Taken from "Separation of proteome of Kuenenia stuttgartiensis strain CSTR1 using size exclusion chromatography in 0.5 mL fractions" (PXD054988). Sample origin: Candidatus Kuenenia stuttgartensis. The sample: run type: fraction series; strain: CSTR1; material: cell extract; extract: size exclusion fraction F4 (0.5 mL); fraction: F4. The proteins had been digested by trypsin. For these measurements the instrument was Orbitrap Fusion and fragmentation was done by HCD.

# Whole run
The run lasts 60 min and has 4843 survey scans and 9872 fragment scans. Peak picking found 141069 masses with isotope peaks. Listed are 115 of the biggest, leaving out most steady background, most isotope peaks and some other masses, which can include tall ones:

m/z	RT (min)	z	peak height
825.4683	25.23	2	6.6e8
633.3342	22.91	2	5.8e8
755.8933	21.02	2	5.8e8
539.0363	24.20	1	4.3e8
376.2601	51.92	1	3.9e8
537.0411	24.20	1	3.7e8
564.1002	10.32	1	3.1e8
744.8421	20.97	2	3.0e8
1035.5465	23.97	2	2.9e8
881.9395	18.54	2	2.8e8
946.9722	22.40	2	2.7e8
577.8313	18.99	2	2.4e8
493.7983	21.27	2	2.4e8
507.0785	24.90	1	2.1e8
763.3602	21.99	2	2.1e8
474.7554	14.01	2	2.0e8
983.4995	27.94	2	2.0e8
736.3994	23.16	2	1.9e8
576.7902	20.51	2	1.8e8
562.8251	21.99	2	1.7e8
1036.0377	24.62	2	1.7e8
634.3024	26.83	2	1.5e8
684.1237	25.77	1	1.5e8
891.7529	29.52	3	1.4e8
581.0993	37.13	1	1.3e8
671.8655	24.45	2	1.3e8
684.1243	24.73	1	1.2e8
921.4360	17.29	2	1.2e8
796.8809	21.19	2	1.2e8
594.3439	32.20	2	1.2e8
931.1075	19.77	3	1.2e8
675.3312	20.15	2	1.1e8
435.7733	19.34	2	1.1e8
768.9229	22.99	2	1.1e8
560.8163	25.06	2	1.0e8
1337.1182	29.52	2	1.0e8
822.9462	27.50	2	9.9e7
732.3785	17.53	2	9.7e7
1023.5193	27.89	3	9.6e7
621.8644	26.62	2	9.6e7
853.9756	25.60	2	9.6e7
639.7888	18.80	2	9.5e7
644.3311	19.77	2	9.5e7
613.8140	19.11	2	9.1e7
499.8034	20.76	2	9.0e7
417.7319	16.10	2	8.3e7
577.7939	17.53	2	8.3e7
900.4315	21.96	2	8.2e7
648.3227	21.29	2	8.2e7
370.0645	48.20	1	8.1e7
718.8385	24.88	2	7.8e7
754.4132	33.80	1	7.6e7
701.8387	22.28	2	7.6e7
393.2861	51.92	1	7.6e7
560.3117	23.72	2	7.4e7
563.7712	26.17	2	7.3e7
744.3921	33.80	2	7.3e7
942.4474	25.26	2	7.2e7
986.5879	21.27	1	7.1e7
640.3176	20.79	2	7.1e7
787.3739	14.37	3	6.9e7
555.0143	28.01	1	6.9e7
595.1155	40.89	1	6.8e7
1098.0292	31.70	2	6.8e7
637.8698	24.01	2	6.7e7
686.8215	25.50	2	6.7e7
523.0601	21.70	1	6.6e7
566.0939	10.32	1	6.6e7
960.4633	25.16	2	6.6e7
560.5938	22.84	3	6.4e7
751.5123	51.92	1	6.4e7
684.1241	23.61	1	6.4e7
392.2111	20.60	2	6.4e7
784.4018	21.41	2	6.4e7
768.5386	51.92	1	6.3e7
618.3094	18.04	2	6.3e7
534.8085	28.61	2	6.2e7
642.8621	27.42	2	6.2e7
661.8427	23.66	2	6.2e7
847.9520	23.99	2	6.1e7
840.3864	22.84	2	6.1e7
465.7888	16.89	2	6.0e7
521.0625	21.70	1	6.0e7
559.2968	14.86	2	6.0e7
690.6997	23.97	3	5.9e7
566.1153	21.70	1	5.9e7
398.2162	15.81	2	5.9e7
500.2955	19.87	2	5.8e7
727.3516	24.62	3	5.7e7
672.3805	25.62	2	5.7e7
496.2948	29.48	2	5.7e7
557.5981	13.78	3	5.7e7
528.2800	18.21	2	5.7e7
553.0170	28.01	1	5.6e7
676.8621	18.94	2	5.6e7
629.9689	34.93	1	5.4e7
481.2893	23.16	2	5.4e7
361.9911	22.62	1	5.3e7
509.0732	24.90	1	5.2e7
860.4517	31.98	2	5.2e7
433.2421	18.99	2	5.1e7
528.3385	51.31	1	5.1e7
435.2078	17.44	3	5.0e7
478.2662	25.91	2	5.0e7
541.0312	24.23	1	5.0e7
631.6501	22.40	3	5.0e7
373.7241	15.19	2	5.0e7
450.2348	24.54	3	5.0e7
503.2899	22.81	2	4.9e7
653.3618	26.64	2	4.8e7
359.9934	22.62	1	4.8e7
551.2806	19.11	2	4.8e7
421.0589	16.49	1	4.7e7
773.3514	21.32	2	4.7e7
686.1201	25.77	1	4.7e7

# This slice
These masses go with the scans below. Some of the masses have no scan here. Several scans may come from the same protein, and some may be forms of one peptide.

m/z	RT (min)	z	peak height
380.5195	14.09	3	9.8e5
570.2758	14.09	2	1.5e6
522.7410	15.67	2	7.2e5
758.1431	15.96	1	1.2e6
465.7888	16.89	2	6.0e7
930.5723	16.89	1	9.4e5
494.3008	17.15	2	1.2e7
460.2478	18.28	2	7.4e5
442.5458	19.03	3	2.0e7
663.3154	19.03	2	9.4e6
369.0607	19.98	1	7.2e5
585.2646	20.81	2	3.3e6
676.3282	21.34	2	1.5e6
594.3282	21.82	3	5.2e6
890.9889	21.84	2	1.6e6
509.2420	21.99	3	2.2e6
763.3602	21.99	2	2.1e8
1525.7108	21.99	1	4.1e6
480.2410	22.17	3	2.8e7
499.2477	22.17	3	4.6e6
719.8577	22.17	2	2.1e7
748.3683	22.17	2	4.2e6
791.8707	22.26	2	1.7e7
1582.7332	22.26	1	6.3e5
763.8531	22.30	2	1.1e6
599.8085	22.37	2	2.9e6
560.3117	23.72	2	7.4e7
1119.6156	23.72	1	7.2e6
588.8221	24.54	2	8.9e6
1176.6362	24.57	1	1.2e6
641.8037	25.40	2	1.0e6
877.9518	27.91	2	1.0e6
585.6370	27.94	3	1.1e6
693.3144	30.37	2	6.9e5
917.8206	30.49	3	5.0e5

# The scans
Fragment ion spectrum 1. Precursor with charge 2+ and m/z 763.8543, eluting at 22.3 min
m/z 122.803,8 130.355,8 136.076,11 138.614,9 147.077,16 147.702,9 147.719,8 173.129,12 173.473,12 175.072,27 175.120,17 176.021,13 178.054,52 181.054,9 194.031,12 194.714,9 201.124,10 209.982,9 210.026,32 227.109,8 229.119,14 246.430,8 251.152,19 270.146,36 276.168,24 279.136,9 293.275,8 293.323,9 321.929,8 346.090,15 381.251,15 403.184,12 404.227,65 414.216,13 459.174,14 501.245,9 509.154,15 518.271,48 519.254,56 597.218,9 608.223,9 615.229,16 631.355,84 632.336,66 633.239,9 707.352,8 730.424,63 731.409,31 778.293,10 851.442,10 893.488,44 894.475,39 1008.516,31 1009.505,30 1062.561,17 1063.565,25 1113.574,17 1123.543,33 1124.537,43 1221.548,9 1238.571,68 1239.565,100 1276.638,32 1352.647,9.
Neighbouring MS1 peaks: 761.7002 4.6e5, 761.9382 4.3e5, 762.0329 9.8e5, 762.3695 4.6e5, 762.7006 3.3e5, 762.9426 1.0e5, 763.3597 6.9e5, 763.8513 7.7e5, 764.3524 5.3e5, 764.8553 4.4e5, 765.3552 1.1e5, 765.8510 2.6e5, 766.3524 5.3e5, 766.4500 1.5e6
Rank 1: SSIDDDYVLN[Deamidated]QTR
Conf.: 85%
Not ruled out: SSIDDDYVLNQTR via the M+1 peak (5%)
Deamidation and a 13C precursor both add about 1 Da.
From: Cation-specific pore-forming outer membrane protein (OMP) (KsCSTR_06200, A0A6G7GL03, Kuenenia stuttgartiensis)
Peak annotations, assuming the first: 1239.565 is y(10), 632.336 is y(5), 404.227 is y(3), 519.254 is y(4), 1124.537 is y(9), 894.475 is y(7), 270.146 is b(3)-H2O, 731.409 is y(6), 1009.505 is y(8), 175.072 is b(2), 276.168 is y(2), 175.120 is y(1), 147.077 is a(2), 615.229 is b(6)-H2O, 509.154 is int(DDDY), 346.090 is int(DDD), 229.119 is int(ID), 459.174 is int(IDDD), 173.129 is int(SI-CO), 403.184 is b(4), 136.076 is Y immonium, 201.124 is int(SI), 778.293 is b(7)-H2O, 633.239 is b(6), 1352.647 is y(11), 501.245 is y(4)-H2O, 1221.548 is y(10)-H2O

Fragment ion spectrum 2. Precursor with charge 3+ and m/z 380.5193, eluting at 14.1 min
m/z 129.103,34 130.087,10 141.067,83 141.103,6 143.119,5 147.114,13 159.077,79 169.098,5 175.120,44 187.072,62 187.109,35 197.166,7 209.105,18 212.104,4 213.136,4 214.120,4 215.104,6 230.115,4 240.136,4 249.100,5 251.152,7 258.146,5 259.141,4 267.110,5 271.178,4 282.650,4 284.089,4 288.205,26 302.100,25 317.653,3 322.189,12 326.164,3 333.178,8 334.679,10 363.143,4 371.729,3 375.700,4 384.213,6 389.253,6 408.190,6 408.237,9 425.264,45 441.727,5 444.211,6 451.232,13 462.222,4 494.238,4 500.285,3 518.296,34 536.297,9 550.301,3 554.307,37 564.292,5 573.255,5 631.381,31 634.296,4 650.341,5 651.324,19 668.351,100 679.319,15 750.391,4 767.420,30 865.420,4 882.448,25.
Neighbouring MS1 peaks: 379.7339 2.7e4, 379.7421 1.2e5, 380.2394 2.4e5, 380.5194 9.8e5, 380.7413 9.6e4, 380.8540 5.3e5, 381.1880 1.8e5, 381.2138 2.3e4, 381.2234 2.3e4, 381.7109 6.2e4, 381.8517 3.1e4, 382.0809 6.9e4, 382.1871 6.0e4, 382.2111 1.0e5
Rank 1: ADADVNEHLR
Conf.: 99%
From: Cation-specific pore-forming outer membrane protein (OMP) (KsCSTR_06200, A0A6G7GL03, Kuenenia stuttgartiensis)
Peak annotations: 668.351 is y(5), 159.077 is a(2), 187.072 is b(2), 425.264 is y(3), 175.120 is y(1), 554.307 is y(4), 187.109 is int(DV-CO), 767.420 is y(6), 288.205 is y(2), 302.100 is int(DAD), 882.448 is y(7), 651.324 is y(5)-NH3, 334.679 is y(5)++, 536.297 is y(4)-H2O, 408.237 is y(3)-NH3, 251.152 is int(HL), 384.213 is y(6)++, 215.104 is int(DV), 441.727 is y(7)++, 267.110 is int(EH), 650.341 is y(5)-H2O, 249.100 is int(EH-H2O), 494.238 is int(NEHL), 865.420 is y(7)-NH3, 214.120 is int(VN), 271.178 is y(2)-NH3, 750.391 is y(6)-NH3, 375.700 is y(6)-NH3++, 230.115 is a(3), 213.136 is y(3)++, 326.164 is y(5)-NH3++

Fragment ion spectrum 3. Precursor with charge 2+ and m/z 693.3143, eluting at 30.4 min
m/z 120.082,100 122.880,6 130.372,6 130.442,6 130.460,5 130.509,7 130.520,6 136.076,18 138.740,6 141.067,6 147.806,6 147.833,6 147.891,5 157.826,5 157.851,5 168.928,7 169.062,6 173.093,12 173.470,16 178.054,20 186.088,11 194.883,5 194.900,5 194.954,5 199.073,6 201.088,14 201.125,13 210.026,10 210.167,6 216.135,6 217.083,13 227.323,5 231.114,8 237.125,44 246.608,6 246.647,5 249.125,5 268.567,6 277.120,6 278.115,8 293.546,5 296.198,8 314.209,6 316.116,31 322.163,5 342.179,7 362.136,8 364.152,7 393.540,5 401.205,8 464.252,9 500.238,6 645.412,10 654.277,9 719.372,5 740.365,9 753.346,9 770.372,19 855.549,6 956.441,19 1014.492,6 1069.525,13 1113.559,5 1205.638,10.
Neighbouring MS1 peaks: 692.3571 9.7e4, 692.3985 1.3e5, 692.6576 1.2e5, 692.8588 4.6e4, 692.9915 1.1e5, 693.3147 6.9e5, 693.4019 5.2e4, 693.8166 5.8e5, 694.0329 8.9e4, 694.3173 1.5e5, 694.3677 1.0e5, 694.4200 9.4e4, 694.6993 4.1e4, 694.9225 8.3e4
Rank 1: AEDIAGNVYSEFA
Conf.: 80%
From: Cation-specific pore-forming outer membrane protein (OMP) (KsCSTR_06200, A0A6G7GL03, Kuenenia stuttgartiensis), if the peptide is right
Peak annotations: 120.082 is F immonium, 237.125 is y(2), 316.116 is b(3), 770.372 is b(8), 136.076 is Y immonium, 201.088 is b(2), 173.093 is a(2), 753.346 is b(8)-NH3, 654.277 is b(7)-NH3, 342.179 is int(AGNV), 364.152 is int(SEF), 500.238 is b(5)

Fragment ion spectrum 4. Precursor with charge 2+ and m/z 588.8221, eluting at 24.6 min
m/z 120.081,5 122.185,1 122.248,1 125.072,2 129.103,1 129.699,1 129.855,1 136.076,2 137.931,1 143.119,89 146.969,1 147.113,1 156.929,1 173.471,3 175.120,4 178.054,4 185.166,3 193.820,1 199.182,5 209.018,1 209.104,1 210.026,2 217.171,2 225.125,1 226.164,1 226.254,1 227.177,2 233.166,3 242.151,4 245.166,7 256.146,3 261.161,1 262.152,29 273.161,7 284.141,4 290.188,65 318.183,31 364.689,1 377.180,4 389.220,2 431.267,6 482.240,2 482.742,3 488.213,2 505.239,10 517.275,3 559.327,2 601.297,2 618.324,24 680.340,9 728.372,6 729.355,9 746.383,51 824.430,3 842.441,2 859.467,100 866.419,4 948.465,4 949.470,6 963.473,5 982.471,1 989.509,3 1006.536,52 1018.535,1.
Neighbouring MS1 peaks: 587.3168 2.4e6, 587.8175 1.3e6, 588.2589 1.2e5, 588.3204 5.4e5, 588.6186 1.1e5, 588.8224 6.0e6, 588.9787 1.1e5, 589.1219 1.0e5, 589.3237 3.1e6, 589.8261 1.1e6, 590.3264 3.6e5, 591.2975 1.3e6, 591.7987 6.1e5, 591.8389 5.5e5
Rank 1: [Carbamidomethyl]-IFIQLQDSR
Conf.: 85%
From: Cation-specific pore-forming outer membrane protein (OMP) (KsCSTR_06200, A0A6G7GL03, Kuenenia stuttgartiensis)
Peak annotations: 859.467 is y(7), 143.119 is a(1), 290.188 is a(2), 1006.536 is y(8), 746.383 is y(6), 318.183 is b(2), 262.152 is y(2), 618.324 is y(5), 505.239 is y(4), 729.355 is y(6)-NH3, 728.372 is y(6)-H2O, 431.267 is b(3), 120.081 is F immonium, 377.180 is y(3), 175.120 is y(1), 242.151 is int(IQ), 989.509 is y(8)-NH3, 233.166 is int(FI-CO), 842.441 is y(7)-NH3, 488.213 is y(4)-NH3, 389.220 is int(FIQ), 559.327 is b(4), 601.297 is y(5)-NH3, 261.161 is int(FI), 364.689 is y(6)-H2O++

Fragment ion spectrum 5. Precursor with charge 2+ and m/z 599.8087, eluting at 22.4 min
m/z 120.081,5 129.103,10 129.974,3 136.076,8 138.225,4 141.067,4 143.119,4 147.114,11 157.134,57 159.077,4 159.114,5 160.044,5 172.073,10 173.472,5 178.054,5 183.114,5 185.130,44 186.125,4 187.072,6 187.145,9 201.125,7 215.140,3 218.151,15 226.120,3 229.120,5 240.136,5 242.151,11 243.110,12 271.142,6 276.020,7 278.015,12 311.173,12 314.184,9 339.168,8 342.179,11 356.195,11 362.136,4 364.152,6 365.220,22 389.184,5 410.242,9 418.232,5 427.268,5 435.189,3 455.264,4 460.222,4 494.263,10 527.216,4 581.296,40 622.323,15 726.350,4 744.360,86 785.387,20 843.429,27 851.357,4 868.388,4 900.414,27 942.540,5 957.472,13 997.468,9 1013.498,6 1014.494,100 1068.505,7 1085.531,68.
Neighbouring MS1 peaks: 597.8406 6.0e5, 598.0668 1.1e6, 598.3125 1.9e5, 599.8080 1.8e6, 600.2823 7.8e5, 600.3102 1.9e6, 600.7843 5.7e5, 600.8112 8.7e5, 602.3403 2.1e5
Rank 1: IAGNVYSEFAK
Conf.: 99%
From: Cation-specific pore-forming outer membrane protein (OMP) (KsCSTR_06200, A0A6G7GL03, Kuenenia stuttgartiensis)
Peak annotations: 1014.494 is y(9), 744.360 is y(6), 1085.531 is y(10), 157.134 is a(2), 185.130 is b(2), 581.296 is y(5), 843.429 is y(7), 365.220 is y(3), 218.151 is y(2), 957.472 is y(8), 243.110 is int(AGN), 342.179 is int(AGNV), 147.114 is y(1), 242.151 is b(3), 356.195 is b(4), 494.263 is y(4), 172.073 is int(GN), 129.103 is y(1)-H2O, 997.468 is y(9)-NH3, 339.168 is b(4)-NH3, 136.076 is Y immonium, 1068.505 is y(10)-NH3, 201.125 is y(2)-NH3, 271.142 is int(GNV), 364.152 is int(SEF), 427.268 is a(5), 120.081 is F immonium, 455.264 is b(5), 527.216 is int(YSEF), 726.350 is y(6)-H2O, 435.189 is int(SEFA)

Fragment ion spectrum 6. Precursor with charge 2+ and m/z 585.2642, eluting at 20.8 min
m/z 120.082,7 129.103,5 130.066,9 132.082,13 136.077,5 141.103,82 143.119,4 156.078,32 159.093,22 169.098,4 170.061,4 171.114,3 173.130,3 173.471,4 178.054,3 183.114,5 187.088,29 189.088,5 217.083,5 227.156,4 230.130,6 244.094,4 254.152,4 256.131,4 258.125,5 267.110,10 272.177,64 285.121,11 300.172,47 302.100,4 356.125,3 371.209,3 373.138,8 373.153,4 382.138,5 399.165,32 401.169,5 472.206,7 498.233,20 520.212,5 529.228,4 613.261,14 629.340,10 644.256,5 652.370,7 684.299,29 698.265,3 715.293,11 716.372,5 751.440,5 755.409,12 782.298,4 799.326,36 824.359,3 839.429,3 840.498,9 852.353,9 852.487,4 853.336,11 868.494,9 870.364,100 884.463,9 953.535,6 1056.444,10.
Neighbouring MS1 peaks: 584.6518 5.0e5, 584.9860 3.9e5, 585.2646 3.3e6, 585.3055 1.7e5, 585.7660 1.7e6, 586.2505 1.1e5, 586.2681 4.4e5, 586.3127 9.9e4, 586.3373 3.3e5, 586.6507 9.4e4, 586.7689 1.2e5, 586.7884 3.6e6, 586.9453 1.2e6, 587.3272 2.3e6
Rank 1: LWADADVNEH
Conf.: 99%
From: Cation-specific pore-forming outer membrane protein (OMP) (KsCSTR_06200, A0A6G7GL03, Kuenenia stuttgartiensis)
Peak annotations: 870.364 is y(8), 272.177 is a(2), 300.172 is b(2), 799.326 is y(7), 399.165 is y(3), 156.078 is y(1), 684.299 is y(6), 159.093 is W immonium, 498.233 is y(4), 613.261 is y(5), 285.121 is y(2), 853.336 is y(8)-NH3, 1056.444 is y(9), 267.110 is y(2)-H2O, 852.353 is y(8)-H2O, 373.138 is int(ADAD), 230.130 is int(WA-CO), 520.212 is y(9)-NH3++, 382.138 is y(3)-NH3, 258.125 is int(WA), 401.169 is int(DADV), 373.153 is int(WAD), 244.094 is int(NE), 782.298 is y(7)-NH3, 302.100 is int(DAD), 371.209 is b(3)

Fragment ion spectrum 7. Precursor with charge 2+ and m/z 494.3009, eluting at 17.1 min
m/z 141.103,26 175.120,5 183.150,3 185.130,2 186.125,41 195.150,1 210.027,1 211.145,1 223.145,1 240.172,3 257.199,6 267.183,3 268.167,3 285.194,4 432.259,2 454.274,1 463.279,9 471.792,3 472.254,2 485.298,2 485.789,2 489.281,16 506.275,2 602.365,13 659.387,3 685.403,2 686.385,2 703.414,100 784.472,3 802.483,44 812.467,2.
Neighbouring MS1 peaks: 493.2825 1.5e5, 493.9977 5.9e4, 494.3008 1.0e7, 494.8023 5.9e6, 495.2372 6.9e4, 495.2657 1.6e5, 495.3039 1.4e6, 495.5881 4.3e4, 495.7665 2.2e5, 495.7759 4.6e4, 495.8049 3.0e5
Rank 1: [Carbamidomethyl]-KVTLGGSIR
Conf.: 75%
Not ruled out: K[Carbamidomethyl]VTLGGSIR (15%)
Same sequence; the site is what is uncertain.
From: Cation-specific pore-forming outer membrane protein (OMP) (KsCSTR_06200, A0A6G7GL03, Kuenenia stuttgartiensis)
Peak annotations, assuming the first: 703.414 is y(7), 802.483 is y(8), 186.125 is b(1), 489.281 is y(5), 602.365 is y(6), 257.199 is a(2), 175.120 is y(1), 285.194 is b(2), 267.183 is b(2)-H2O, 268.167 is b(2)-NH3, 784.472 is y(8)-H2O, 485.298 is precursor-H2O++, 432.259 is y(4), 685.403 is y(7)-H2O, 485.789 is precursor-NH3++, 472.254 is y(5)-NH3, 686.385 is y(7)-NH3

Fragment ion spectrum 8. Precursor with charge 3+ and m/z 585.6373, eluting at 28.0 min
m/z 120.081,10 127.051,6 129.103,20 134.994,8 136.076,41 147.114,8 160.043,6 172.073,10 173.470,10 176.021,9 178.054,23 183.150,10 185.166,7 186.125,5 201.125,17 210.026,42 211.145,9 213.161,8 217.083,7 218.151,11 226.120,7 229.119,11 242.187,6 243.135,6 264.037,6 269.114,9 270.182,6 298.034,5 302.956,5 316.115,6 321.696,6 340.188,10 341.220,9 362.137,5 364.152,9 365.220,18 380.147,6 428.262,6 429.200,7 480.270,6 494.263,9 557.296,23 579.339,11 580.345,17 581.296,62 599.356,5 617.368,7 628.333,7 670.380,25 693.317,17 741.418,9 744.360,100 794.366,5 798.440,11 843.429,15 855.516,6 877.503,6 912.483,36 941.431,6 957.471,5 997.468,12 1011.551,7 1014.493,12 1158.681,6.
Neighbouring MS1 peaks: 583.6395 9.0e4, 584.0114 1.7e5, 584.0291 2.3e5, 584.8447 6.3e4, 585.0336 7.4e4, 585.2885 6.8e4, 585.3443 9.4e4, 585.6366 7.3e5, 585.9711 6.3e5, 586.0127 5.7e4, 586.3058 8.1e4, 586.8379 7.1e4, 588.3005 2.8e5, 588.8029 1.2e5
Relative to scan 5, the neutral mass is about 556.29 Da heavier. The peaks in common include scan 5's y(2), y(3), y(4), y(5), y(6), y(7), y(8) and y(9). Moved by the same mass: that scan's b(2) to 741.418 (b(7) here), b(3) to 798.440 (b(8) here), b(4) to 912.483 (b(9) here), b(5) to 1011.551 (b(10) here).
Rank 1: LKAEDIAGNVYSEFAK
Conf.: 99%
From: Cation-specific pore-forming outer membrane protein (OMP) (KsCSTR_06200, A0A6G7GL03, Kuenenia stuttgartiensis)
Peak annotations: 744.360 is y(6), 581.296 is y(5), 136.076 is Y immonium, 912.483 is b(9), 670.380 is b(6), 557.296 is b(5), 129.103 is y(1)-H2O, 365.220 is y(3), 201.125 is y(2)-NH3, 843.429 is y(7), 1014.493 is y(9), 997.468 is y(9)-NH3, 218.151 is y(2), 229.119 is int(DI), 798.440 is b(8), 120.081 is F immonium, 172.073 is int(GN), 494.263 is y(4), 741.418 is b(7), 364.152 is int(SEF), 147.114 is y(1), 217.083 is int(SE), 429.200 is int(AEDI), 1011.551 is b(10), 316.115 is int(AED), 242.187 is b(2), 380.147 is int(YSE), 362.137 is int(YSE-H2O), 957.471 is y(8)

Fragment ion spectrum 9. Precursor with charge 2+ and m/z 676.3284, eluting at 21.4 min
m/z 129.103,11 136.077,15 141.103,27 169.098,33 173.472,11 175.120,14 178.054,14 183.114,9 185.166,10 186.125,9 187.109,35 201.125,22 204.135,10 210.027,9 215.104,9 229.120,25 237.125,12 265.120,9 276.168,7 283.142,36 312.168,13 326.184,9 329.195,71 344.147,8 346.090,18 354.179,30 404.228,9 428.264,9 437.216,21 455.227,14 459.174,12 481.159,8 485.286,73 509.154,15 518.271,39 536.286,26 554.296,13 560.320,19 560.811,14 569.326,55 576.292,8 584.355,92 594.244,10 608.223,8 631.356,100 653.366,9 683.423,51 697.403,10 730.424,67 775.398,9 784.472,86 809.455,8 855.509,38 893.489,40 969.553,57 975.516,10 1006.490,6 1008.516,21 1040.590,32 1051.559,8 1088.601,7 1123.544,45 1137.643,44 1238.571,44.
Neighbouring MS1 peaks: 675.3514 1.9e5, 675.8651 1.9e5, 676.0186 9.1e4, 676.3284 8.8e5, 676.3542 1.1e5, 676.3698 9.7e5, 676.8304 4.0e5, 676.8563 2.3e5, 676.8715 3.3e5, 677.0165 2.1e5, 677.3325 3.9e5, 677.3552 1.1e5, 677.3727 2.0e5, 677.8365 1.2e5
Against scan 1, this peptide measures about 175.05 Da lighter. The peaks in common include scan 1's y(1), y(2) and y(3).
Rank 1: IDDDYVLNQTR
Conf.: 99%
From: Cation-specific pore-forming outer membrane protein (OMP) (KsCSTR_06200, A0A6G7GL03, Kuenenia stuttgartiensis)
Peak annotations: 631.356 is y(5), 730.424 is y(6), 1123.544 is y(9), 1238.571 is y(10), 893.489 is y(7), 518.271 is y(4), 229.120 is b(2), 201.125 is a(2), 1008.516 is y(8), 346.090 is int(DDD), 509.154 is int(DDDY), 136.077 is Y immonium, 175.120 is y(1), 459.174 is b(4), 404.228 is y(3), 344.147 is b(3), 276.168 is y(2)

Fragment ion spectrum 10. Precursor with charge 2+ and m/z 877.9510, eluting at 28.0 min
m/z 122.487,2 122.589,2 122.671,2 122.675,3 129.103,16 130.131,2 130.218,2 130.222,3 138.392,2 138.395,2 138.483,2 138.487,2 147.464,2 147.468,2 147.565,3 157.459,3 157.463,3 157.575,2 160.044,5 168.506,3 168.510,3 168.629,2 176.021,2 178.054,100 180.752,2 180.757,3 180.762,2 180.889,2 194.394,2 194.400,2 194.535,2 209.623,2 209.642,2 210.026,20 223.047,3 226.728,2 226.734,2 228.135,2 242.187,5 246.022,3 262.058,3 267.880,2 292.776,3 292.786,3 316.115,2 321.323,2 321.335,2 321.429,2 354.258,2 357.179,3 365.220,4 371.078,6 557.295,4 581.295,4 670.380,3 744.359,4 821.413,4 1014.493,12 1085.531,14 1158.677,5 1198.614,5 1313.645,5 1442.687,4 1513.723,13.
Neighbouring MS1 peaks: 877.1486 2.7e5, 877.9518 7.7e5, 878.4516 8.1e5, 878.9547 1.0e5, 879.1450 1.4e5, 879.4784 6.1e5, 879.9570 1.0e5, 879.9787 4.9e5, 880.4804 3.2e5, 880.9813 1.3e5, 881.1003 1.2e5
Same neutral mass as scan 8, in a different charge state and at about the same time. The peaks in common include that scan's b(2), b(5), b(6), y(3), y(5), y(6) and y(9).
Rank 1: LKAEDIAGNVYSEFAK
Conf.: 99%
From: Cation-specific pore-forming outer membrane protein (OMP) (KsCSTR_06200, A0A6G7GL03, Kuenenia stuttgartiensis)
Peak annotations: 129.103 is y(1)-H2O, 1085.531 is y(10), 1513.723 is y(14), 1014.493 is y(9), 1313.645 is y(12), 242.187 is b(2), 1198.614 is y(11), 1442.687 is y(13), 557.295 is b(5), 744.359 is y(6), 821.413 is y(15)++, 581.295 is y(5), 365.220 is y(3), 670.380 is b(6), 357.179 is int(DIAG), 316.115 is int(AED)

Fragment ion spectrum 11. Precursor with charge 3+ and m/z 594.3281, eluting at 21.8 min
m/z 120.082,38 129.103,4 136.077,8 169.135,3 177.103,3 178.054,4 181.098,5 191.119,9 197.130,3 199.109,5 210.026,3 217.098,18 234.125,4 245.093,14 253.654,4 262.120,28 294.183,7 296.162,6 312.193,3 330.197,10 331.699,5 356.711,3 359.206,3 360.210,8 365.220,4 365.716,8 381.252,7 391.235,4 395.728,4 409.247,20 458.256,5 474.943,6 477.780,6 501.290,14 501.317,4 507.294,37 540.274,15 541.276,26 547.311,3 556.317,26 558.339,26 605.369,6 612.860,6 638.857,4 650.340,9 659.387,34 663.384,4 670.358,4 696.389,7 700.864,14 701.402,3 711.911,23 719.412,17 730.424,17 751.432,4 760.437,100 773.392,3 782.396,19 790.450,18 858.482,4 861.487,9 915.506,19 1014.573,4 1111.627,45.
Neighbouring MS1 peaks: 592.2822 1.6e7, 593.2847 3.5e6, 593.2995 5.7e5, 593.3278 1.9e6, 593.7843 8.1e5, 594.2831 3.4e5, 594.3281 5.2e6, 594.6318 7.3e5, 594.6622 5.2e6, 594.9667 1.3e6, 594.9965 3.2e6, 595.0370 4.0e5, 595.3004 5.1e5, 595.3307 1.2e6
Rank 1: FNPPTIPVGGAATGTRPK
Conf.: 99%
From: Cation-specific pore-forming outer membrane protein (OMP) (KsCSTR_06200, A0A6G7GL03, Kuenenia stuttgartiensis)
Peak annotations: 760.437 is y(16)++, 1111.627 is y(12), 120.082 is F immonium, 507.294 is y(16)+++, 659.387 is y(6), 262.120 is b(2), 558.339 is y(5), 556.317 is y(12)++, 711.911 is y(15)++, 409.247 is int(PPTI), 915.506 is y(10), 730.424 is y(7), 245.093 is b(2)-NH3, 330.197 is y(6)++, 365.716 is y(7)++, 294.183 is int(PTI-H2O), 474.943 is y(15)+++, 605.369 is int(PPTIPV), 612.860 is y(13)++, 296.162 is int(PPT), 458.256 is y(10)++, 181.098 is int(PT-H2O), 199.109 is int(PT), 234.125 is a(2), 670.358 is b(6), 1014.573 is y(11), 858.482 is y(9), 751.432 is y(16)-H2O++, 501.317 is y(4), 663.384 is y(14)++, 129.103 is y(1)-H2O, 197.130 is int(PV), 312.193 is int(PTI), 547.311 is y(12)-H2O++, 356.711 is y(7)-H2O++, 169.135 is int(PV-CO)

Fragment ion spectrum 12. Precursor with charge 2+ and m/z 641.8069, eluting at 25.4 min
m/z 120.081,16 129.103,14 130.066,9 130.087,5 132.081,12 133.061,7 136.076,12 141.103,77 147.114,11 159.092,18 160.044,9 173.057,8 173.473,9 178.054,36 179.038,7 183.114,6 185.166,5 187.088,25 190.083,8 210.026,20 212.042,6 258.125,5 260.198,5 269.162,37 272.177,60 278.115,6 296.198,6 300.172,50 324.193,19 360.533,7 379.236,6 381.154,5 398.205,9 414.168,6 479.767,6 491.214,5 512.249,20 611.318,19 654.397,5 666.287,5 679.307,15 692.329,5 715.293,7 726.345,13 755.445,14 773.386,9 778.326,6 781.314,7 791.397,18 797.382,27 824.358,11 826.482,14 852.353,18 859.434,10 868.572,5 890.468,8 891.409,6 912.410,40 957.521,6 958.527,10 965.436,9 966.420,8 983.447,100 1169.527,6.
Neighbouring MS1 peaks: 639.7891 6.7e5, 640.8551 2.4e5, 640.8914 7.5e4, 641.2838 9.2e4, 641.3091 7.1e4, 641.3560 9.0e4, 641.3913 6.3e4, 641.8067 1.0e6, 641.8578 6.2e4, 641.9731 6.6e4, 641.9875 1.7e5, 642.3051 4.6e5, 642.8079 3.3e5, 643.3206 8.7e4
Relative to scan 6, this peptide measures about 113.09 Da heavier. Shared peaks include scan 6's b(2). Shifted by that mass: scan 6's y(1) to 269.162 (y(2) here), y(2) to 398.205 (y(3) here), y(3) to 512.249 (y(4) here), y(4) to 611.318 (y(5) here), y(5) to 726.345 (y(6) here).
Rank 1: LWADADVNEHL
Conf.: 99%
From: Cation-specific pore-forming outer membrane protein (OMP) (KsCSTR_06200, A0A6G7GL03, Kuenenia stuttgartiensis)
Peak annotations: 983.447 is y(9), 272.177 is a(2), 300.172 is b(2), 912.410 is y(8), 269.162 is y(2), 797.382 is y(7), 512.249 is y(4), 611.318 is y(5), 159.092 is W immonium, 726.345 is y(6), 965.436 is y(9)-H2O, 398.205 is y(3), 966.420 is y(9)-NH3, 1169.527 is y(10), 258.125 is int(WA), 381.154 is int(NEH)

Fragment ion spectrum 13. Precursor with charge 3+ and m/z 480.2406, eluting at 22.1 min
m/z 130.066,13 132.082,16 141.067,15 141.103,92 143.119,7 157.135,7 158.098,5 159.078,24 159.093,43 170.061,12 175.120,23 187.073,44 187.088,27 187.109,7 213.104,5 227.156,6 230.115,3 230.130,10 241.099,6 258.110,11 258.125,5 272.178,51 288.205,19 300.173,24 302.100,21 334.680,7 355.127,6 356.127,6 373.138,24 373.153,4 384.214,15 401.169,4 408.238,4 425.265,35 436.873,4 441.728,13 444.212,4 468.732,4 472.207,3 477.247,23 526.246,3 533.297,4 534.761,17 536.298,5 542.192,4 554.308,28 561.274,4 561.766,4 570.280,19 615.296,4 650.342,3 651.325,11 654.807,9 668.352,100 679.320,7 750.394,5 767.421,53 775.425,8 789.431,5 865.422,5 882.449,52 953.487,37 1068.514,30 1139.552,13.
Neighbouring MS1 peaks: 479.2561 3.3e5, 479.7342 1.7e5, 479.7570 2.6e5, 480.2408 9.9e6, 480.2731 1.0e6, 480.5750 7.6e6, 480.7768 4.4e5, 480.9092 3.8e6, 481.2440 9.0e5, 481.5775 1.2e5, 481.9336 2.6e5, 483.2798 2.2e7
Against scan 12, this peptide measures about 156.10 Da heavier. Recurring here: that scan's b(2). Shifted by that mass: scan 12's y(2) to 425.265 (y(3) here), y(3) to 554.308 (y(4) here), y(4) to 668.352 (y(5) here), y(5) to 767.421 (y(6) here), y(6) to 882.449 (y(7) here).
Rank 1: LWADADVNEHLR
Conf.: 99%
From: Cation-specific pore-forming outer membrane protein (OMP) (KsCSTR_06200, A0A6G7GL03, Kuenenia stuttgartiensis)
Peak annotations: 668.352 is y(5), 767.421 is y(6), 882.449 is y(7), 272.178 is a(2), 187.073 is int(AD), 159.093 is W immonium, 953.487 is y(8), 425.265 is y(3), 1068.514 is y(9), 554.308 is y(4), 373.138 is int(ADAD), 300.173 is b(2), 159.078 is int(AD-CO), 175.120 is y(1), 477.247 is y(8)++, 302.100 is int(DAD), 288.205 is y(2), 570.280 is y(10)++, 534.761 is y(9)++, 384.214 is y(6)++, 441.728 is y(7)++, 1139.552 is y(10), 258.110 is int(ADA), 651.325 is y(5)-NH3, 230.130 is int(WA-CO), 654.807 is y(11)-NH3++, 334.680 is y(5)++, 865.422 is y(7)-NH3, 258.125 is int(WA), 536.298 is y(4)-H2O, 750.394 is y(6)-NH3, 373.153 is int(WAD), 468.732 is y(8)-NH3++, 401.169 is int(DADV), 561.766 is y(10)-NH3++, 561.274 is y(10)-H2O++, 408.238 is y(3)-NH3, 526.246 is y(9)-NH3++, 650.342 is y(5)-H2O

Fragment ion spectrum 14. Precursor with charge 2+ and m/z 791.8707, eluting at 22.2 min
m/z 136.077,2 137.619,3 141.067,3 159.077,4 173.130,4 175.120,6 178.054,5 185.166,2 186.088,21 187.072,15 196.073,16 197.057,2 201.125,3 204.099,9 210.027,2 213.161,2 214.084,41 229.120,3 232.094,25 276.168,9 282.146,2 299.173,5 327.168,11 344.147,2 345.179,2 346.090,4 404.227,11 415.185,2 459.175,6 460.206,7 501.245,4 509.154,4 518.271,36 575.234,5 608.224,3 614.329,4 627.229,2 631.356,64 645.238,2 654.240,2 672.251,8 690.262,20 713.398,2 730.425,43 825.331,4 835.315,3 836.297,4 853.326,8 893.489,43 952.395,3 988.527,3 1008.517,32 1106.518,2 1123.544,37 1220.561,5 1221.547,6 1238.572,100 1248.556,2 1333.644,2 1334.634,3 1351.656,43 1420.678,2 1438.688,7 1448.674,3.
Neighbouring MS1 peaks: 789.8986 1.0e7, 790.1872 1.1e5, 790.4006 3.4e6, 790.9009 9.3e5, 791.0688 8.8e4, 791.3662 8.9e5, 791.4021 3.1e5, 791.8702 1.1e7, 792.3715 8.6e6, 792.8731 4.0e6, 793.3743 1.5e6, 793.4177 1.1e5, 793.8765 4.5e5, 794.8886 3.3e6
Against scan 1, the neutral mass is about 56.03 Da heavier. Recurring here: that scan's y(1), y(2) and y(3).
Rank 1: [Carbamidomethyl]-SSIDDDYVLNQTR
Conf.: 90%
From: Cation-specific pore-forming outer membrane protein (OMP) (KsCSTR_06200, A0A6G7GL03, Kuenenia stuttgartiensis)
Peak annotations: 1238.572 is y(10), 631.356 is y(5), 730.425 is y(6), 1351.656 is y(11), 893.489 is y(7), 214.084 is b(2)-H2O, 1123.544 is y(9), 518.271 is y(4), 1008.517 is y(8), 232.094 is b(2), 690.262 is b(6), 327.168 is b(3)-H2O, 404.227 is y(3), 204.099 is a(2), 276.168 is y(2), 672.251 is b(6)-H2O, 853.326 is b(7), 460.206 is b(4), 1438.688 is y(12), 175.120 is y(1), 1221.547 is y(10)-NH3, 459.175 is int(IDDD), 1220.561 is y(10)-H2O, 575.234 is b(5), 614.329 is y(5)-NH3, 501.245 is y(4)-NH3, 173.130 is int(SI-CO), 509.154 is int(DDDY), 346.090 is int(DDD), 825.331 is a(7), 835.315 is b(7)-H2O, 952.395 is b(8), 229.120 is int(ID), 201.125 is int(SI), 1334.634 is y(11)-NH3, 185.166 is int(VL-CO), 1333.644 is y(11)-H2O, 1420.678 is y(12)-H2O, 136.077 is Y immonium, 344.147 is int(IDD), 345.179 is b(3), 213.161 is int(VL), 713.398 is y(6)-NH3, 1106.518 is y(9)-NH3

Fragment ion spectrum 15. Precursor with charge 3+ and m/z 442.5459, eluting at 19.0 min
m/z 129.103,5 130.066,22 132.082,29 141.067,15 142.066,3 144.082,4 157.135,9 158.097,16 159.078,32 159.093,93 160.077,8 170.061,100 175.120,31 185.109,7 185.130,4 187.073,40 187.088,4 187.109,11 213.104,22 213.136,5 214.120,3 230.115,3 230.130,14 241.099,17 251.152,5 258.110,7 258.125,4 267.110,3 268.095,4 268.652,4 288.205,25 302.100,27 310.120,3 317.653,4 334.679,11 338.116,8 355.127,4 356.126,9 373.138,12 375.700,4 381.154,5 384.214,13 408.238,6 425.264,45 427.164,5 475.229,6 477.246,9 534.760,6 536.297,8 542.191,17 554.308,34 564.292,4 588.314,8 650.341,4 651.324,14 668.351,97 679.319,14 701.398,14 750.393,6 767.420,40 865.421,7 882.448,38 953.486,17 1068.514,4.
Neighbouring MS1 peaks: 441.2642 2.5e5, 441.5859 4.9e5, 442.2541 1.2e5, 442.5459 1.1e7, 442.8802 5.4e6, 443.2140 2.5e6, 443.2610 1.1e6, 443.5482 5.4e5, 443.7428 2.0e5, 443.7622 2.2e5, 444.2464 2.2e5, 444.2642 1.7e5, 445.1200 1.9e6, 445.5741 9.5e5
Relative to scan 13, this peptide measures about 113.08 Da lighter. Shared peaks include that scan's y(5)++, y(6), y(6)++, y(7), y(8), y(8)++, y(9) and y(9)++.
Rank 1: WADADVNEHLR
Conf.: 99%
From: Cation-specific pore-forming outer membrane protein (OMP) (KsCSTR_06200, A0A6G7GL03, Kuenenia stuttgartiensis)
Peak annotations: 668.351 is y(5), 159.093 is W immonium, 425.264 is y(3), 767.420 is y(6), 187.073 is int(AD), 882.448 is y(7), 554.308 is y(4), 159.078 is int(AD-CO), 175.120 is y(1), 302.100 is int(DAD), 288.205 is y(2), 953.486 is y(8), 651.324 is y(5)-NH3, 230.130 is a(2), 384.214 is y(6)++, 373.138 is int(ADAD), 334.679 is y(5)++, 477.246 is y(8)++, 536.297 is y(4)-H2O, 865.421 is y(7)-NH3, 258.110 is int(ADA), 750.393 is y(6)-NH3, 408.238 is y(3)-NH3, 534.760 is y(9)++, 213.136 is y(3)++, 381.154 is int(NEH), 251.152 is int(HL), 650.341 is y(5)-H2O, 1068.514 is y(9), 258.125 is b(2), 268.652 is y(4)-H2O++, 375.700 is y(6)-NH3++, 214.120 is int(VN), 267.110 is int(EH)

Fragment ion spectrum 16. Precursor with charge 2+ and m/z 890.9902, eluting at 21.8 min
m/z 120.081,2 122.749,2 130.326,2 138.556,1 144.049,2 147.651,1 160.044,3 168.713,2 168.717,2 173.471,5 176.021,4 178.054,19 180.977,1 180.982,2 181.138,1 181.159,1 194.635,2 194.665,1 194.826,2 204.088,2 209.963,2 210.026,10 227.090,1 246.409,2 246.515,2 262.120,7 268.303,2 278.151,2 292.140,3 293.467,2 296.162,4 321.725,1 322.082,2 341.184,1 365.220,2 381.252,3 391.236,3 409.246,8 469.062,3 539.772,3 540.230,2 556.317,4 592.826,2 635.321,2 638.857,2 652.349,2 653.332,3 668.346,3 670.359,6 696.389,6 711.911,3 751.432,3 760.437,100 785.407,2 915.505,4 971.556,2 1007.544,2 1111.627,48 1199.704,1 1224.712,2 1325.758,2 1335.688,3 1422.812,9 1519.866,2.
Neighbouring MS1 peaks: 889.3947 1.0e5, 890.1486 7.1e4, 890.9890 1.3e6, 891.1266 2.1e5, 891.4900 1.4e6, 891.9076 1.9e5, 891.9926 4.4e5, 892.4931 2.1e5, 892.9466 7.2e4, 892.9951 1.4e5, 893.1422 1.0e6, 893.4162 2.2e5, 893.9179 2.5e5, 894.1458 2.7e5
Same neutral mass as scan 11, in a different charge state and at about the same time. The peaks in common include that scan's b(2), b(6), y(10), y(12), y(12)++, y(15)++ and y(16)++.
Rank 1: FNPPTIPVGGAATGTRPK
Conf.: 90%
From: Cation-specific pore-forming outer membrane protein (OMP) (KsCSTR_06200, A0A6G7GL03, Kuenenia stuttgartiensis)
Peak annotations: 760.437 is y(16)++, 1111.627 is y(12), 1422.812 is y(15), 409.246 is int(PPTI), 262.120 is b(2), 670.359 is b(6), 915.505 is y(10), 296.162 is int(PPT), 556.317 is y(12)++, 653.332 is b(6)-NH3, 711.911 is y(15)++, 751.432 is y(16)-H2O++, 278.151 is int(PPT-H2O), 1224.712 is y(13), 652.349 is b(6)-H2O, 1519.866 is y(16), 120.081 is F immonium, 1325.758 is y(14)

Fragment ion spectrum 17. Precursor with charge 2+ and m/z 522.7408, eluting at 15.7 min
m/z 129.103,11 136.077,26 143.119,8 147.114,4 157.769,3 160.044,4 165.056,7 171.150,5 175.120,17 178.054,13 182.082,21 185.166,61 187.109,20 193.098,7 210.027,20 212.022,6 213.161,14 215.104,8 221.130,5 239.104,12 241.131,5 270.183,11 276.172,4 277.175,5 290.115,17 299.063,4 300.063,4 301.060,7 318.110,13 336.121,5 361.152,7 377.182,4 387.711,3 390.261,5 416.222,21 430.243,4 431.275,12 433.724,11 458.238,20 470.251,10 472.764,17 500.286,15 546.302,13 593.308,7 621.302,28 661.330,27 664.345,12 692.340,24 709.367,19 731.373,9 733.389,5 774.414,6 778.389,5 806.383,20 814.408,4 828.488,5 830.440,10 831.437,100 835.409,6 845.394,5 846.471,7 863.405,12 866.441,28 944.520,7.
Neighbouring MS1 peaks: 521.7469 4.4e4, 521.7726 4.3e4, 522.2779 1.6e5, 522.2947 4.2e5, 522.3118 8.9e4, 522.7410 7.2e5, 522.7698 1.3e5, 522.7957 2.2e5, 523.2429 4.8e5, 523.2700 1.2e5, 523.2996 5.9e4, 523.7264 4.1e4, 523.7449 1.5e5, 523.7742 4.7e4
Rank 1: TRAEYANGY
Conf.: 99%
From: Cation-specific pore-forming outer membrane protein (OMP) (KsCSTR_06200, A0A6G7GL03, Kuenenia stuttgartiensis)
Peak annotations: 621.302 is b(5), 136.077 is Y immonium, 692.340 is b(6), 182.082 is y(1), 806.383 is b(7), 458.238 is b(4), 239.104 is y(2), 863.405 is b(8), 664.345 is a(6), 593.308 is a(5), 835.409 is a(8), 336.121 is y(3)-NH3, 845.394 is b(8)-H2O, 778.389 is a(7), 241.131 is b(2)-NH3, 430.243 is a(4)

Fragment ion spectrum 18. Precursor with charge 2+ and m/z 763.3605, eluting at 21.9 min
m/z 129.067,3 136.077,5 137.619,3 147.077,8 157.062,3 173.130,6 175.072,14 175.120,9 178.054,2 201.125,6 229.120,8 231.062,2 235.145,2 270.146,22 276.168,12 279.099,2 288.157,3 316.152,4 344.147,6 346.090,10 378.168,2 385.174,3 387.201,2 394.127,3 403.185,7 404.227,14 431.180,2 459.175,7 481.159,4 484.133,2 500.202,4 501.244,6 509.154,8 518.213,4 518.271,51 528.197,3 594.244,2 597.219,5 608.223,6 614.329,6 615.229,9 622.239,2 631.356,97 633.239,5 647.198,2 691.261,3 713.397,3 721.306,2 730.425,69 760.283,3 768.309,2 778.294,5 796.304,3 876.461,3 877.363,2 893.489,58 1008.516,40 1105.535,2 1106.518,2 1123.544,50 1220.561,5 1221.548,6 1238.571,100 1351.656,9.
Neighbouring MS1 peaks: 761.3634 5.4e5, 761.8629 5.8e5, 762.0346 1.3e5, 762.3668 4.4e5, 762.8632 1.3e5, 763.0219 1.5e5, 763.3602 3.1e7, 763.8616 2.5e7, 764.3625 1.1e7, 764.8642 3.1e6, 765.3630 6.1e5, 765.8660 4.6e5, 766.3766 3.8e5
Compared with scan 14, this peptide measures about 57.02 Da lighter. Shared peaks include that scan's y(4), y(5), y(6), y(7), y(8), y(9), y(10) and y(11). Moved by the same mass: that scan's b(2) to 175.072, b(3) to 288.157, b(4) to 403.185, b(5) to 518.213, b(6) to 633.239.
Rank 1: SSIDDDYVLNQTR
Conf.: 99%
From: Cation-specific pore-forming outer membrane protein (OMP) (KsCSTR_06200, A0A6G7GL03, Kuenenia stuttgartiensis)
Peak annotations: 1238.571 is y(10), 631.356 is y(5), 730.425 is y(6), 893.489 is y(7), 518.271 is y(4), 1123.544 is y(9), 1008.516 is y(8), 270.146 is b(3)-H2O, 175.072 is b(2), 404.227 is y(3), 276.168 is y(2), 346.090 is int(DDD), 1351.656 is y(11), 175.120 is y(1), 615.229 is b(6)-H2O, 509.154 is int(DDDY), 229.120 is int(ID), 147.077 is a(2), 403.185 is b(4), 459.175 is int(IDDD), 173.130 is int(SI-CO), 344.147 is int(IDD), 1221.548 is y(10)-NH3, 201.125 is int(SI), 501.244 is y(4)-NH3, 614.329 is y(5)-NH3, 633.239 is b(6), 1220.561 is y(10)-H2O, 136.077 is Y immonium, 778.294 is b(7)-H2O, 518.213 is b(5), 316.152 is int(SID), 500.202 is b(5)-H2O, 394.127 is int(DDY), 796.304 is b(7), 288.157 is b(3), 713.397 is y(6)-NH3, 385.174 is b(4)-H2O, 876.461 is y(7)-NH3, 157.062 is b(2)-H2O, 387.201 is y(3)-NH3, 1106.518 is y(9)-NH3, 231.062 is int(DD), 431.180 is int(SIDD), 877.363 is b(8)-H2O, 279.099 is int(DY), 378.168 is int(DYV), 1105.535 is y(9)-H2O, 768.309 is a(7)

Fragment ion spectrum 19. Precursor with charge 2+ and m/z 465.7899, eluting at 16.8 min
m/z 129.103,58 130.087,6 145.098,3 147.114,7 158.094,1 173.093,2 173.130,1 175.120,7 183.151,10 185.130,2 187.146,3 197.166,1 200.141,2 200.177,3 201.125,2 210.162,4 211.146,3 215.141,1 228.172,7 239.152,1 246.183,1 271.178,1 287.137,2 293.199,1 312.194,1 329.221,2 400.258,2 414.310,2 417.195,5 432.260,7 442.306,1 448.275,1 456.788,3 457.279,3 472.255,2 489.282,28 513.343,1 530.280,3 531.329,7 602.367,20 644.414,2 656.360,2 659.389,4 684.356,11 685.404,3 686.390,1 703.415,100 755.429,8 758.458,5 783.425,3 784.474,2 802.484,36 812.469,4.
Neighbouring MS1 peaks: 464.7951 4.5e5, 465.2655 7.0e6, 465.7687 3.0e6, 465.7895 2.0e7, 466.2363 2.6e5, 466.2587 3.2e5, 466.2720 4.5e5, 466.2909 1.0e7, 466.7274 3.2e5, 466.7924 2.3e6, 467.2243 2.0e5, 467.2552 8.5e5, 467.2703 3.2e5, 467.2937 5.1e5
Rank 1: KVTLGGSIR
Conf.: 99%
From: Cation-specific pore-forming outer membrane protein (OMP) (KsCSTR_06200, A0A6G7GL03, Kuenenia stuttgartiensis)
Peak annotations: 703.415 is y(7), 802.484 is y(8), 489.282 is y(5), 602.367 is y(6), 432.260 is y(4), 175.120 is y(1), 228.172 is b(2), 210.162 is b(2)-H2O, 211.146 is b(2)-NH3, 456.788 is precursor-H2O++, 685.404 is y(7)-H2O, 457.279 is precursor-NH3++, 200.177 is a(2), 187.146 is int(TL-CO), 784.474 is y(8)-H2O, 472.255 is y(5)-NH3, 414.310 is a(4), 329.221 is b(3), 201.125 is int(VT), 271.178 is y(2)-NH3, 686.390 is y(7)-NH3, 312.194 is b(3)-NH3, 442.306 is b(4), 173.130 is int(VT-CO), 215.141 is int(TL), 158.094 is y(1)-NH3

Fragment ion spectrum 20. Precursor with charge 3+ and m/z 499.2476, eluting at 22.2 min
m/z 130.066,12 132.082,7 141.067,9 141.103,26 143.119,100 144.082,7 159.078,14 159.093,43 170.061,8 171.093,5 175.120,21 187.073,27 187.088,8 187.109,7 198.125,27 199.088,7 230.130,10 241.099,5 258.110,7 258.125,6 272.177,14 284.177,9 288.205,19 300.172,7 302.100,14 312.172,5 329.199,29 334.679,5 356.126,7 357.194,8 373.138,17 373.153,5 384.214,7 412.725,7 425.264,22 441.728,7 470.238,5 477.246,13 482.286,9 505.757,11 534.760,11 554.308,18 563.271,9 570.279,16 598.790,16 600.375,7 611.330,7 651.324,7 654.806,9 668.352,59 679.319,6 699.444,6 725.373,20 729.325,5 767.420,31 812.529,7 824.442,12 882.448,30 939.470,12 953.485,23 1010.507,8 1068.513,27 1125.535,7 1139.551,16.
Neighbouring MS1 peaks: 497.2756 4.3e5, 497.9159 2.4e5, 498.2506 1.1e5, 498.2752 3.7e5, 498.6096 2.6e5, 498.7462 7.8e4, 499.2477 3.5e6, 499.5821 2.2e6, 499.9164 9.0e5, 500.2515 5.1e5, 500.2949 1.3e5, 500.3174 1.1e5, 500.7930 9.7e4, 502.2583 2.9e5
Relative to scan 13, this peptide measures about 57.02 Da heavier. The peaks in common include scan 13's y(7), y(7)++, y(8), y(8)++, y(9), y(9)++, y(10) and y(10)++. Shifted by that mass: scan 13's b(2) to 357.194.
Rank 1: [Carbamidomethyl]-LWADADVNEHLR
Conf.: 60%
From: Cation-specific pore-forming outer membrane protein (OMP) (KsCSTR_06200, A0A6G7GL03, Kuenenia stuttgartiensis), if the peptide is right
Peak annotations: 143.119 is a(1), 668.352 is y(5), 159.093 is W immonium, 767.420 is y(6), 882.448 is y(7), 329.199 is a(2), 1068.513 is y(9), 187.073 is int(AD), 953.485 is y(8), 425.264 is y(3), 175.120 is y(1), 288.205 is y(2), 554.308 is y(4), 373.138 is int(ADAD), 1139.551 is y(10), 570.279 is y(10)++, 302.100 is int(DAD), 159.078 is int(AD-CO), 477.246 is y(8)++, 534.760 is y(9)++, 230.130 is int(WA-CO), 654.806 is y(11)-NH3++, 357.194 is b(2), 441.728 is y(7)++, 258.110 is int(ADA), 384.214 is y(6)++, 651.324 is y(5)-NH3, 258.125 is int(WA), 373.153 is int(WAD), 334.679 is y(5)++, 729.325 is b(6)

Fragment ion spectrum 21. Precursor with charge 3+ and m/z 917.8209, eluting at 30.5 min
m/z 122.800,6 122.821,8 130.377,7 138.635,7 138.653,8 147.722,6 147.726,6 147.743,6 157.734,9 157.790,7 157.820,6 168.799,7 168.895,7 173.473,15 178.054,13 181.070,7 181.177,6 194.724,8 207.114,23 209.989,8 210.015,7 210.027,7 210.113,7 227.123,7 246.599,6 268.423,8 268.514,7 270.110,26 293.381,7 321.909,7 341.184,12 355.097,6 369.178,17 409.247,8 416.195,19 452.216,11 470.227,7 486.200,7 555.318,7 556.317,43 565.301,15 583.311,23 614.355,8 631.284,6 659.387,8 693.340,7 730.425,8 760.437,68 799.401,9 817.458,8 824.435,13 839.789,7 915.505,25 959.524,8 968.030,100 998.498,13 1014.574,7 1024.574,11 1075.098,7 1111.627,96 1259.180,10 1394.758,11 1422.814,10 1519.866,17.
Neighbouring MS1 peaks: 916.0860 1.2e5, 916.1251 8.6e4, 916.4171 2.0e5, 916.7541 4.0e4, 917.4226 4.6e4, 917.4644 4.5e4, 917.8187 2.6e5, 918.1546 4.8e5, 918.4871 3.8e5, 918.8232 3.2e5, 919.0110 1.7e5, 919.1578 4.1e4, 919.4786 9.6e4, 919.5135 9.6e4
Against scan 16, this peptide measures about 970.48 Da heavier. Recurring here: scan 16's y(10), y(12), y(12)++, y(15), y(16) and y(16)++.
Rank 1: SFPGDVTLPGFNPPTIPVGGAATGTRPK
Conf.: 90%
From: Cation-specific pore-forming outer membrane protein (OMP) (KsCSTR_06200, A0A6G7GL03, Kuenenia stuttgartiensis)
Peak annotations: 968.030 is y(20)++, 1111.627 is y(12), 760.437 is y(16)++, 556.317 is y(12)++, 270.110 is int(PGD), 915.505 is y(10), 583.311 is int(PGDVTL), 207.114 is a(2), 416.195 is int(PGFN), 1519.866 is y(16), 369.178 is int(PGDV), 1024.574 is y(21)++, 1259.180 is y(26)++, 1422.814 is y(15), 799.401 is b(8)-H2O, 659.387 is y(6), 409.247 is int(PPTI), 817.458 is y(17)++, 730.425 is y(7), 959.524 is y(20)-NH3++, 1014.574 is y(11), 486.200 is b(5)-H2O, 470.227 is int(PGDVT), 839.789 is y(26)+++, 1075.098 is y(22)++

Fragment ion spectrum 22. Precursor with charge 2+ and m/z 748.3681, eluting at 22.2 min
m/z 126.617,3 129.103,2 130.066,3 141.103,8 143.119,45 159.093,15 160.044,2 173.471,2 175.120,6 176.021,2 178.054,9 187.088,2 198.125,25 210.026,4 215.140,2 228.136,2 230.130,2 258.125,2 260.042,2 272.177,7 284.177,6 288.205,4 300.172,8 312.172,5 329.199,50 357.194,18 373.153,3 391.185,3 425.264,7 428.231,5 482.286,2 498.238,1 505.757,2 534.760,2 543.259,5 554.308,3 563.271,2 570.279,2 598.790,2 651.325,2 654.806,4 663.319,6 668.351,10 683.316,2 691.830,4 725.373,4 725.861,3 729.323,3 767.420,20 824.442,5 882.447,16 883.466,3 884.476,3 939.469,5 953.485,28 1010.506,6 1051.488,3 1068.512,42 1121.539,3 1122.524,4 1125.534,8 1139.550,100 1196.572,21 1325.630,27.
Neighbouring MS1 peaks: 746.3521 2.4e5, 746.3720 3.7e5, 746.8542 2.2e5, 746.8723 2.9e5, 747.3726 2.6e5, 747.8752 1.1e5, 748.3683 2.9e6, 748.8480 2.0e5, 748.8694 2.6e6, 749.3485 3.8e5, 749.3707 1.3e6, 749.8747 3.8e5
Compared with scan 13, the neutral mass is about 57.02 Da heavier. Shared peaks include scan 13's y(5), y(6), y(7), y(8), y(9), y(9)++, y(10) and y(10)++. Moved by the same mass: scan 13's b(2) to 357.194.
Rank 1: [Carbamidomethyl]-LWADADVNEHLR
Conf.: 75%
From: Cation-specific pore-forming outer membrane protein (OMP) (KsCSTR_06200, A0A6G7GL03, Kuenenia stuttgartiensis), if the peptide is right
Peak annotations: 1139.550 is y(10), 329.199 is a(2), 143.119 is a(1), 1068.512 is y(9), 953.485 is y(8), 1325.630 is y(11), 767.420 is y(6), 357.194 is b(2), 882.447 is y(7), 159.093 is W immonium, 668.351 is y(5), 425.264 is y(3), 663.319 is y(11)++, 175.120 is y(1), 543.259 is b(4), 428.231 is b(3), 654.806 is y(11)-NH3++, 1122.524 is y(10)-NH3, 288.205 is y(2), 373.153 is int(WAD), 554.308 is y(4), 1121.539 is y(10)-H2O, 1051.488 is y(9)-NH3, 729.323 is b(6), 258.125 is int(WA), 534.760 is y(9)++, 570.279 is y(10)++, 230.130 is int(WA-CO), 651.325 is y(5)-NH3

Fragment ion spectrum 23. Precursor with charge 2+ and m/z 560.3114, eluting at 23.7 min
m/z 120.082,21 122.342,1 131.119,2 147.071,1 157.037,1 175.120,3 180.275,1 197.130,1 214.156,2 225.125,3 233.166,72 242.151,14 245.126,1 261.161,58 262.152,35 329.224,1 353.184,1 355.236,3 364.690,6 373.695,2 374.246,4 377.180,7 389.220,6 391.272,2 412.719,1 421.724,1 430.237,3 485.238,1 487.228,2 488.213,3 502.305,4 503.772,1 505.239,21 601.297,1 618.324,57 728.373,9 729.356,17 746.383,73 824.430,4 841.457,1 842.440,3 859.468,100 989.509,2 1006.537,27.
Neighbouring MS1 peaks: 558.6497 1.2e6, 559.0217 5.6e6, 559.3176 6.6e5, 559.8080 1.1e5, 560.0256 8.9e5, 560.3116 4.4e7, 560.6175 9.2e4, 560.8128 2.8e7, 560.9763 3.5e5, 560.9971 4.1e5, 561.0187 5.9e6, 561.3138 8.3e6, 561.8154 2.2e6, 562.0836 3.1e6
Compared with scan 4, this peptide measures about 57.02 Da lighter. Shared peaks include that scan's y(1), y(2), y(3), y(4), y(5), y(6), y(7) and y(8). Moved by the same mass: that scan's b(2) to 261.161, b(3) to 374.246, b(4) to 502.305.
Rank 1: IFIQLQDSR
Conf.: 99%
From: Cation-specific pore-forming outer membrane protein (OMP) (KsCSTR_06200, A0A6G7GL03, Kuenenia stuttgartiensis)
Peak annotations: 859.468 is y(7), 746.383 is y(6), 233.166 is a(2), 261.161 is b(2), 618.324 is y(5), 262.152 is y(2), 1006.537 is y(8), 120.082 is F immonium, 505.239 is y(4), 729.356 is y(6)-NH3, 242.151 is int(IQ), 728.373 is y(6)-H2O, 377.180 is y(3), 364.690 is y(6)-H2O++, 389.220 is int(FIQ), 374.246 is b(3), 502.305 is b(4), 488.213 is y(4)-NH3, 430.237 is y(7)++, 842.440 is y(7)-NH3, 175.120 is y(1), 355.236 is int(IQL), 989.509 is y(8)-NH3, 373.695 is y(6)++, 214.156 is int(IQ-CO), 487.228 is y(4)-H2O, 601.297 is y(5)-NH3, 841.457 is b(7)-NH3, 421.724 is y(7)-NH3++, 245.126 is y(2)-NH3, 485.238 is int(QLQD), 503.772 is y(8)++

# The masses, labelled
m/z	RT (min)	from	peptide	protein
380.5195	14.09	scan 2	ADADVNEHLR	Cation-specific pore-forming outer membrane protein (OMP) (A0A6G7GL03)
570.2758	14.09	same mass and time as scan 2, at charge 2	ADADVNEHLR	Cation-specific pore-forming outer membrane protein (OMP) (A0A6G7GL03)
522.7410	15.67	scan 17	TRAEYANGY	Cation-specific pore-forming outer membrane protein (OMP) (A0A6G7GL03)
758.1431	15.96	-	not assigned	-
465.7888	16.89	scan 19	KVTLGGSIR	Cation-specific pore-forming outer membrane protein (OMP) (A0A6G7GL03)
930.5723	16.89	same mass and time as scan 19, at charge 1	KVTLGGSIR	Cation-specific pore-forming outer membrane protein (OMP) (A0A6G7GL03)
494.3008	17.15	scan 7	[Carbamidomethyl]-KVTLGGSIR (site uncertain)	Cation-specific pore-forming outer membrane protein (OMP) (A0A6G7GL03)
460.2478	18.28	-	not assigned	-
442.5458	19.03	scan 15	WADADVNEHLR	Cation-specific pore-forming outer membrane protein (OMP) (A0A6G7GL03)
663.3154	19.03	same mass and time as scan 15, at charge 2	WADADVNEHLR	Cation-specific pore-forming outer membrane protein (OMP) (A0A6G7GL03)
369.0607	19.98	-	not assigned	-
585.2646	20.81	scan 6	LWADADVNEH	Cation-specific pore-forming outer membrane protein (OMP) (A0A6G7GL03)
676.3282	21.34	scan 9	IDDDYVLNQTR	Cation-specific pore-forming outer membrane protein (OMP) (A0A6G7GL03)
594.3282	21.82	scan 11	FNPPTIPVGGAATGTRPK	Cation-specific pore-forming outer membrane protein (OMP) (A0A6G7GL03)
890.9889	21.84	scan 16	FNPPTIPVGGAATGTRPK	Cation-specific pore-forming outer membrane protein (OMP) (A0A6G7GL03)
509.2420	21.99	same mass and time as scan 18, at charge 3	SSIDDDYVLNQTR	Cation-specific pore-forming outer membrane protein (OMP) (A0A6G7GL03)
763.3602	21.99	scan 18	SSIDDDYVLNQTR	Cation-specific pore-forming outer membrane protein (OMP) (A0A6G7GL03)
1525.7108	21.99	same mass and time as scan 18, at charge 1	SSIDDDYVLNQTR	Cation-specific pore-forming outer membrane protein (OMP) (A0A6G7GL03)
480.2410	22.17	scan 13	LWADADVNEHLR	Cation-specific pore-forming outer membrane protein (OMP) (A0A6G7GL03)
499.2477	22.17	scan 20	[Carbamidomethyl]-LWADADVNEHLR (uncertain)	Cation-specific pore-forming outer membrane protein (OMP) (A0A6G7GL03), if the peptide is right
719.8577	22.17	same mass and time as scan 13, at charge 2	LWADADVNEHLR	Cation-specific pore-forming outer membrane protein (OMP) (A0A6G7GL03)
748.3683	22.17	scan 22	[Carbamidomethyl]-LWADADVNEHLR (uncertain)	Cation-specific pore-forming outer membrane protein (OMP) (A0A6G7GL03), if the peptide is right
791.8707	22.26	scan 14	[Carbamidomethyl]-SSIDDDYVLNQTR	Cation-specific pore-forming outer membrane protein (OMP) (A0A6G7GL03)
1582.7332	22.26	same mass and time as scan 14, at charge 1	[Carbamidomethyl]-SSIDDDYVLNQTR	Cation-specific pore-forming outer membrane protein (OMP) (A0A6G7GL03)
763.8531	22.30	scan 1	SSIDDDYVLN[Deamidated]QTR	Cation-specific pore-forming outer membrane protein (OMP) (A0A6G7GL03)
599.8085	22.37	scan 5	IAGNVYSEFAK	Cation-specific pore-forming outer membrane protein (OMP) (A0A6G7GL03)
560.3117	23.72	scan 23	IFIQLQDSR	Cation-specific pore-forming outer membrane protein (OMP) (A0A6G7GL03)
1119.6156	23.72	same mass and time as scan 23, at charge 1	IFIQLQDSR	Cation-specific pore-forming outer membrane protein (OMP) (A0A6G7GL03)
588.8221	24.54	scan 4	[Carbamidomethyl]-IFIQLQDSR	Cation-specific pore-forming outer membrane protein (OMP) (A0A6G7GL03)
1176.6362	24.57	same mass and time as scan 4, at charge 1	[Carbamidomethyl]-IFIQLQDSR	Cation-specific pore-forming outer membrane protein (OMP) (A0A6G7GL03)
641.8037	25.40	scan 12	LWADADVNEHL	Cation-specific pore-forming outer membrane protein (OMP) (A0A6G7GL03)
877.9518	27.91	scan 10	LKAEDIAGNVYSEFAK	Cation-specific pore-forming outer membrane protein (OMP) (A0A6G7GL03)
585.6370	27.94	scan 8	LKAEDIAGNVYSEFAK	Cation-specific pore-forming outer membrane protein (OMP) (A0A6G7GL03)
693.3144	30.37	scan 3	AEDIAGNVYSEFA (uncertain)	Cation-specific pore-forming outer membrane protein (OMP) (A0A6G7GL03), if the peptide is right
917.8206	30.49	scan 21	SFPGDVTLPGFNPPTIPVGGAATGTRPK	Cation-specific pore-forming outer membrane protein (OMP) (A0A6G7GL03)

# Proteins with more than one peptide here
- Scans 1, 2, 4, 5, 6, 7, 8, 9, 10, 11, 12, 13, 14, 15, 16, 17, 18, 19, 21 and 23: 14 peptides of Cation-specific pore-forming outer membrane protein (OMP) (KsCSTR_06200, A0A6G7GL03, Kuenenia stuttgartiensis). These scans cover residues 100-133 and 135-196 of its 556 residues. Scans 3, 20 and 22 may belong here too.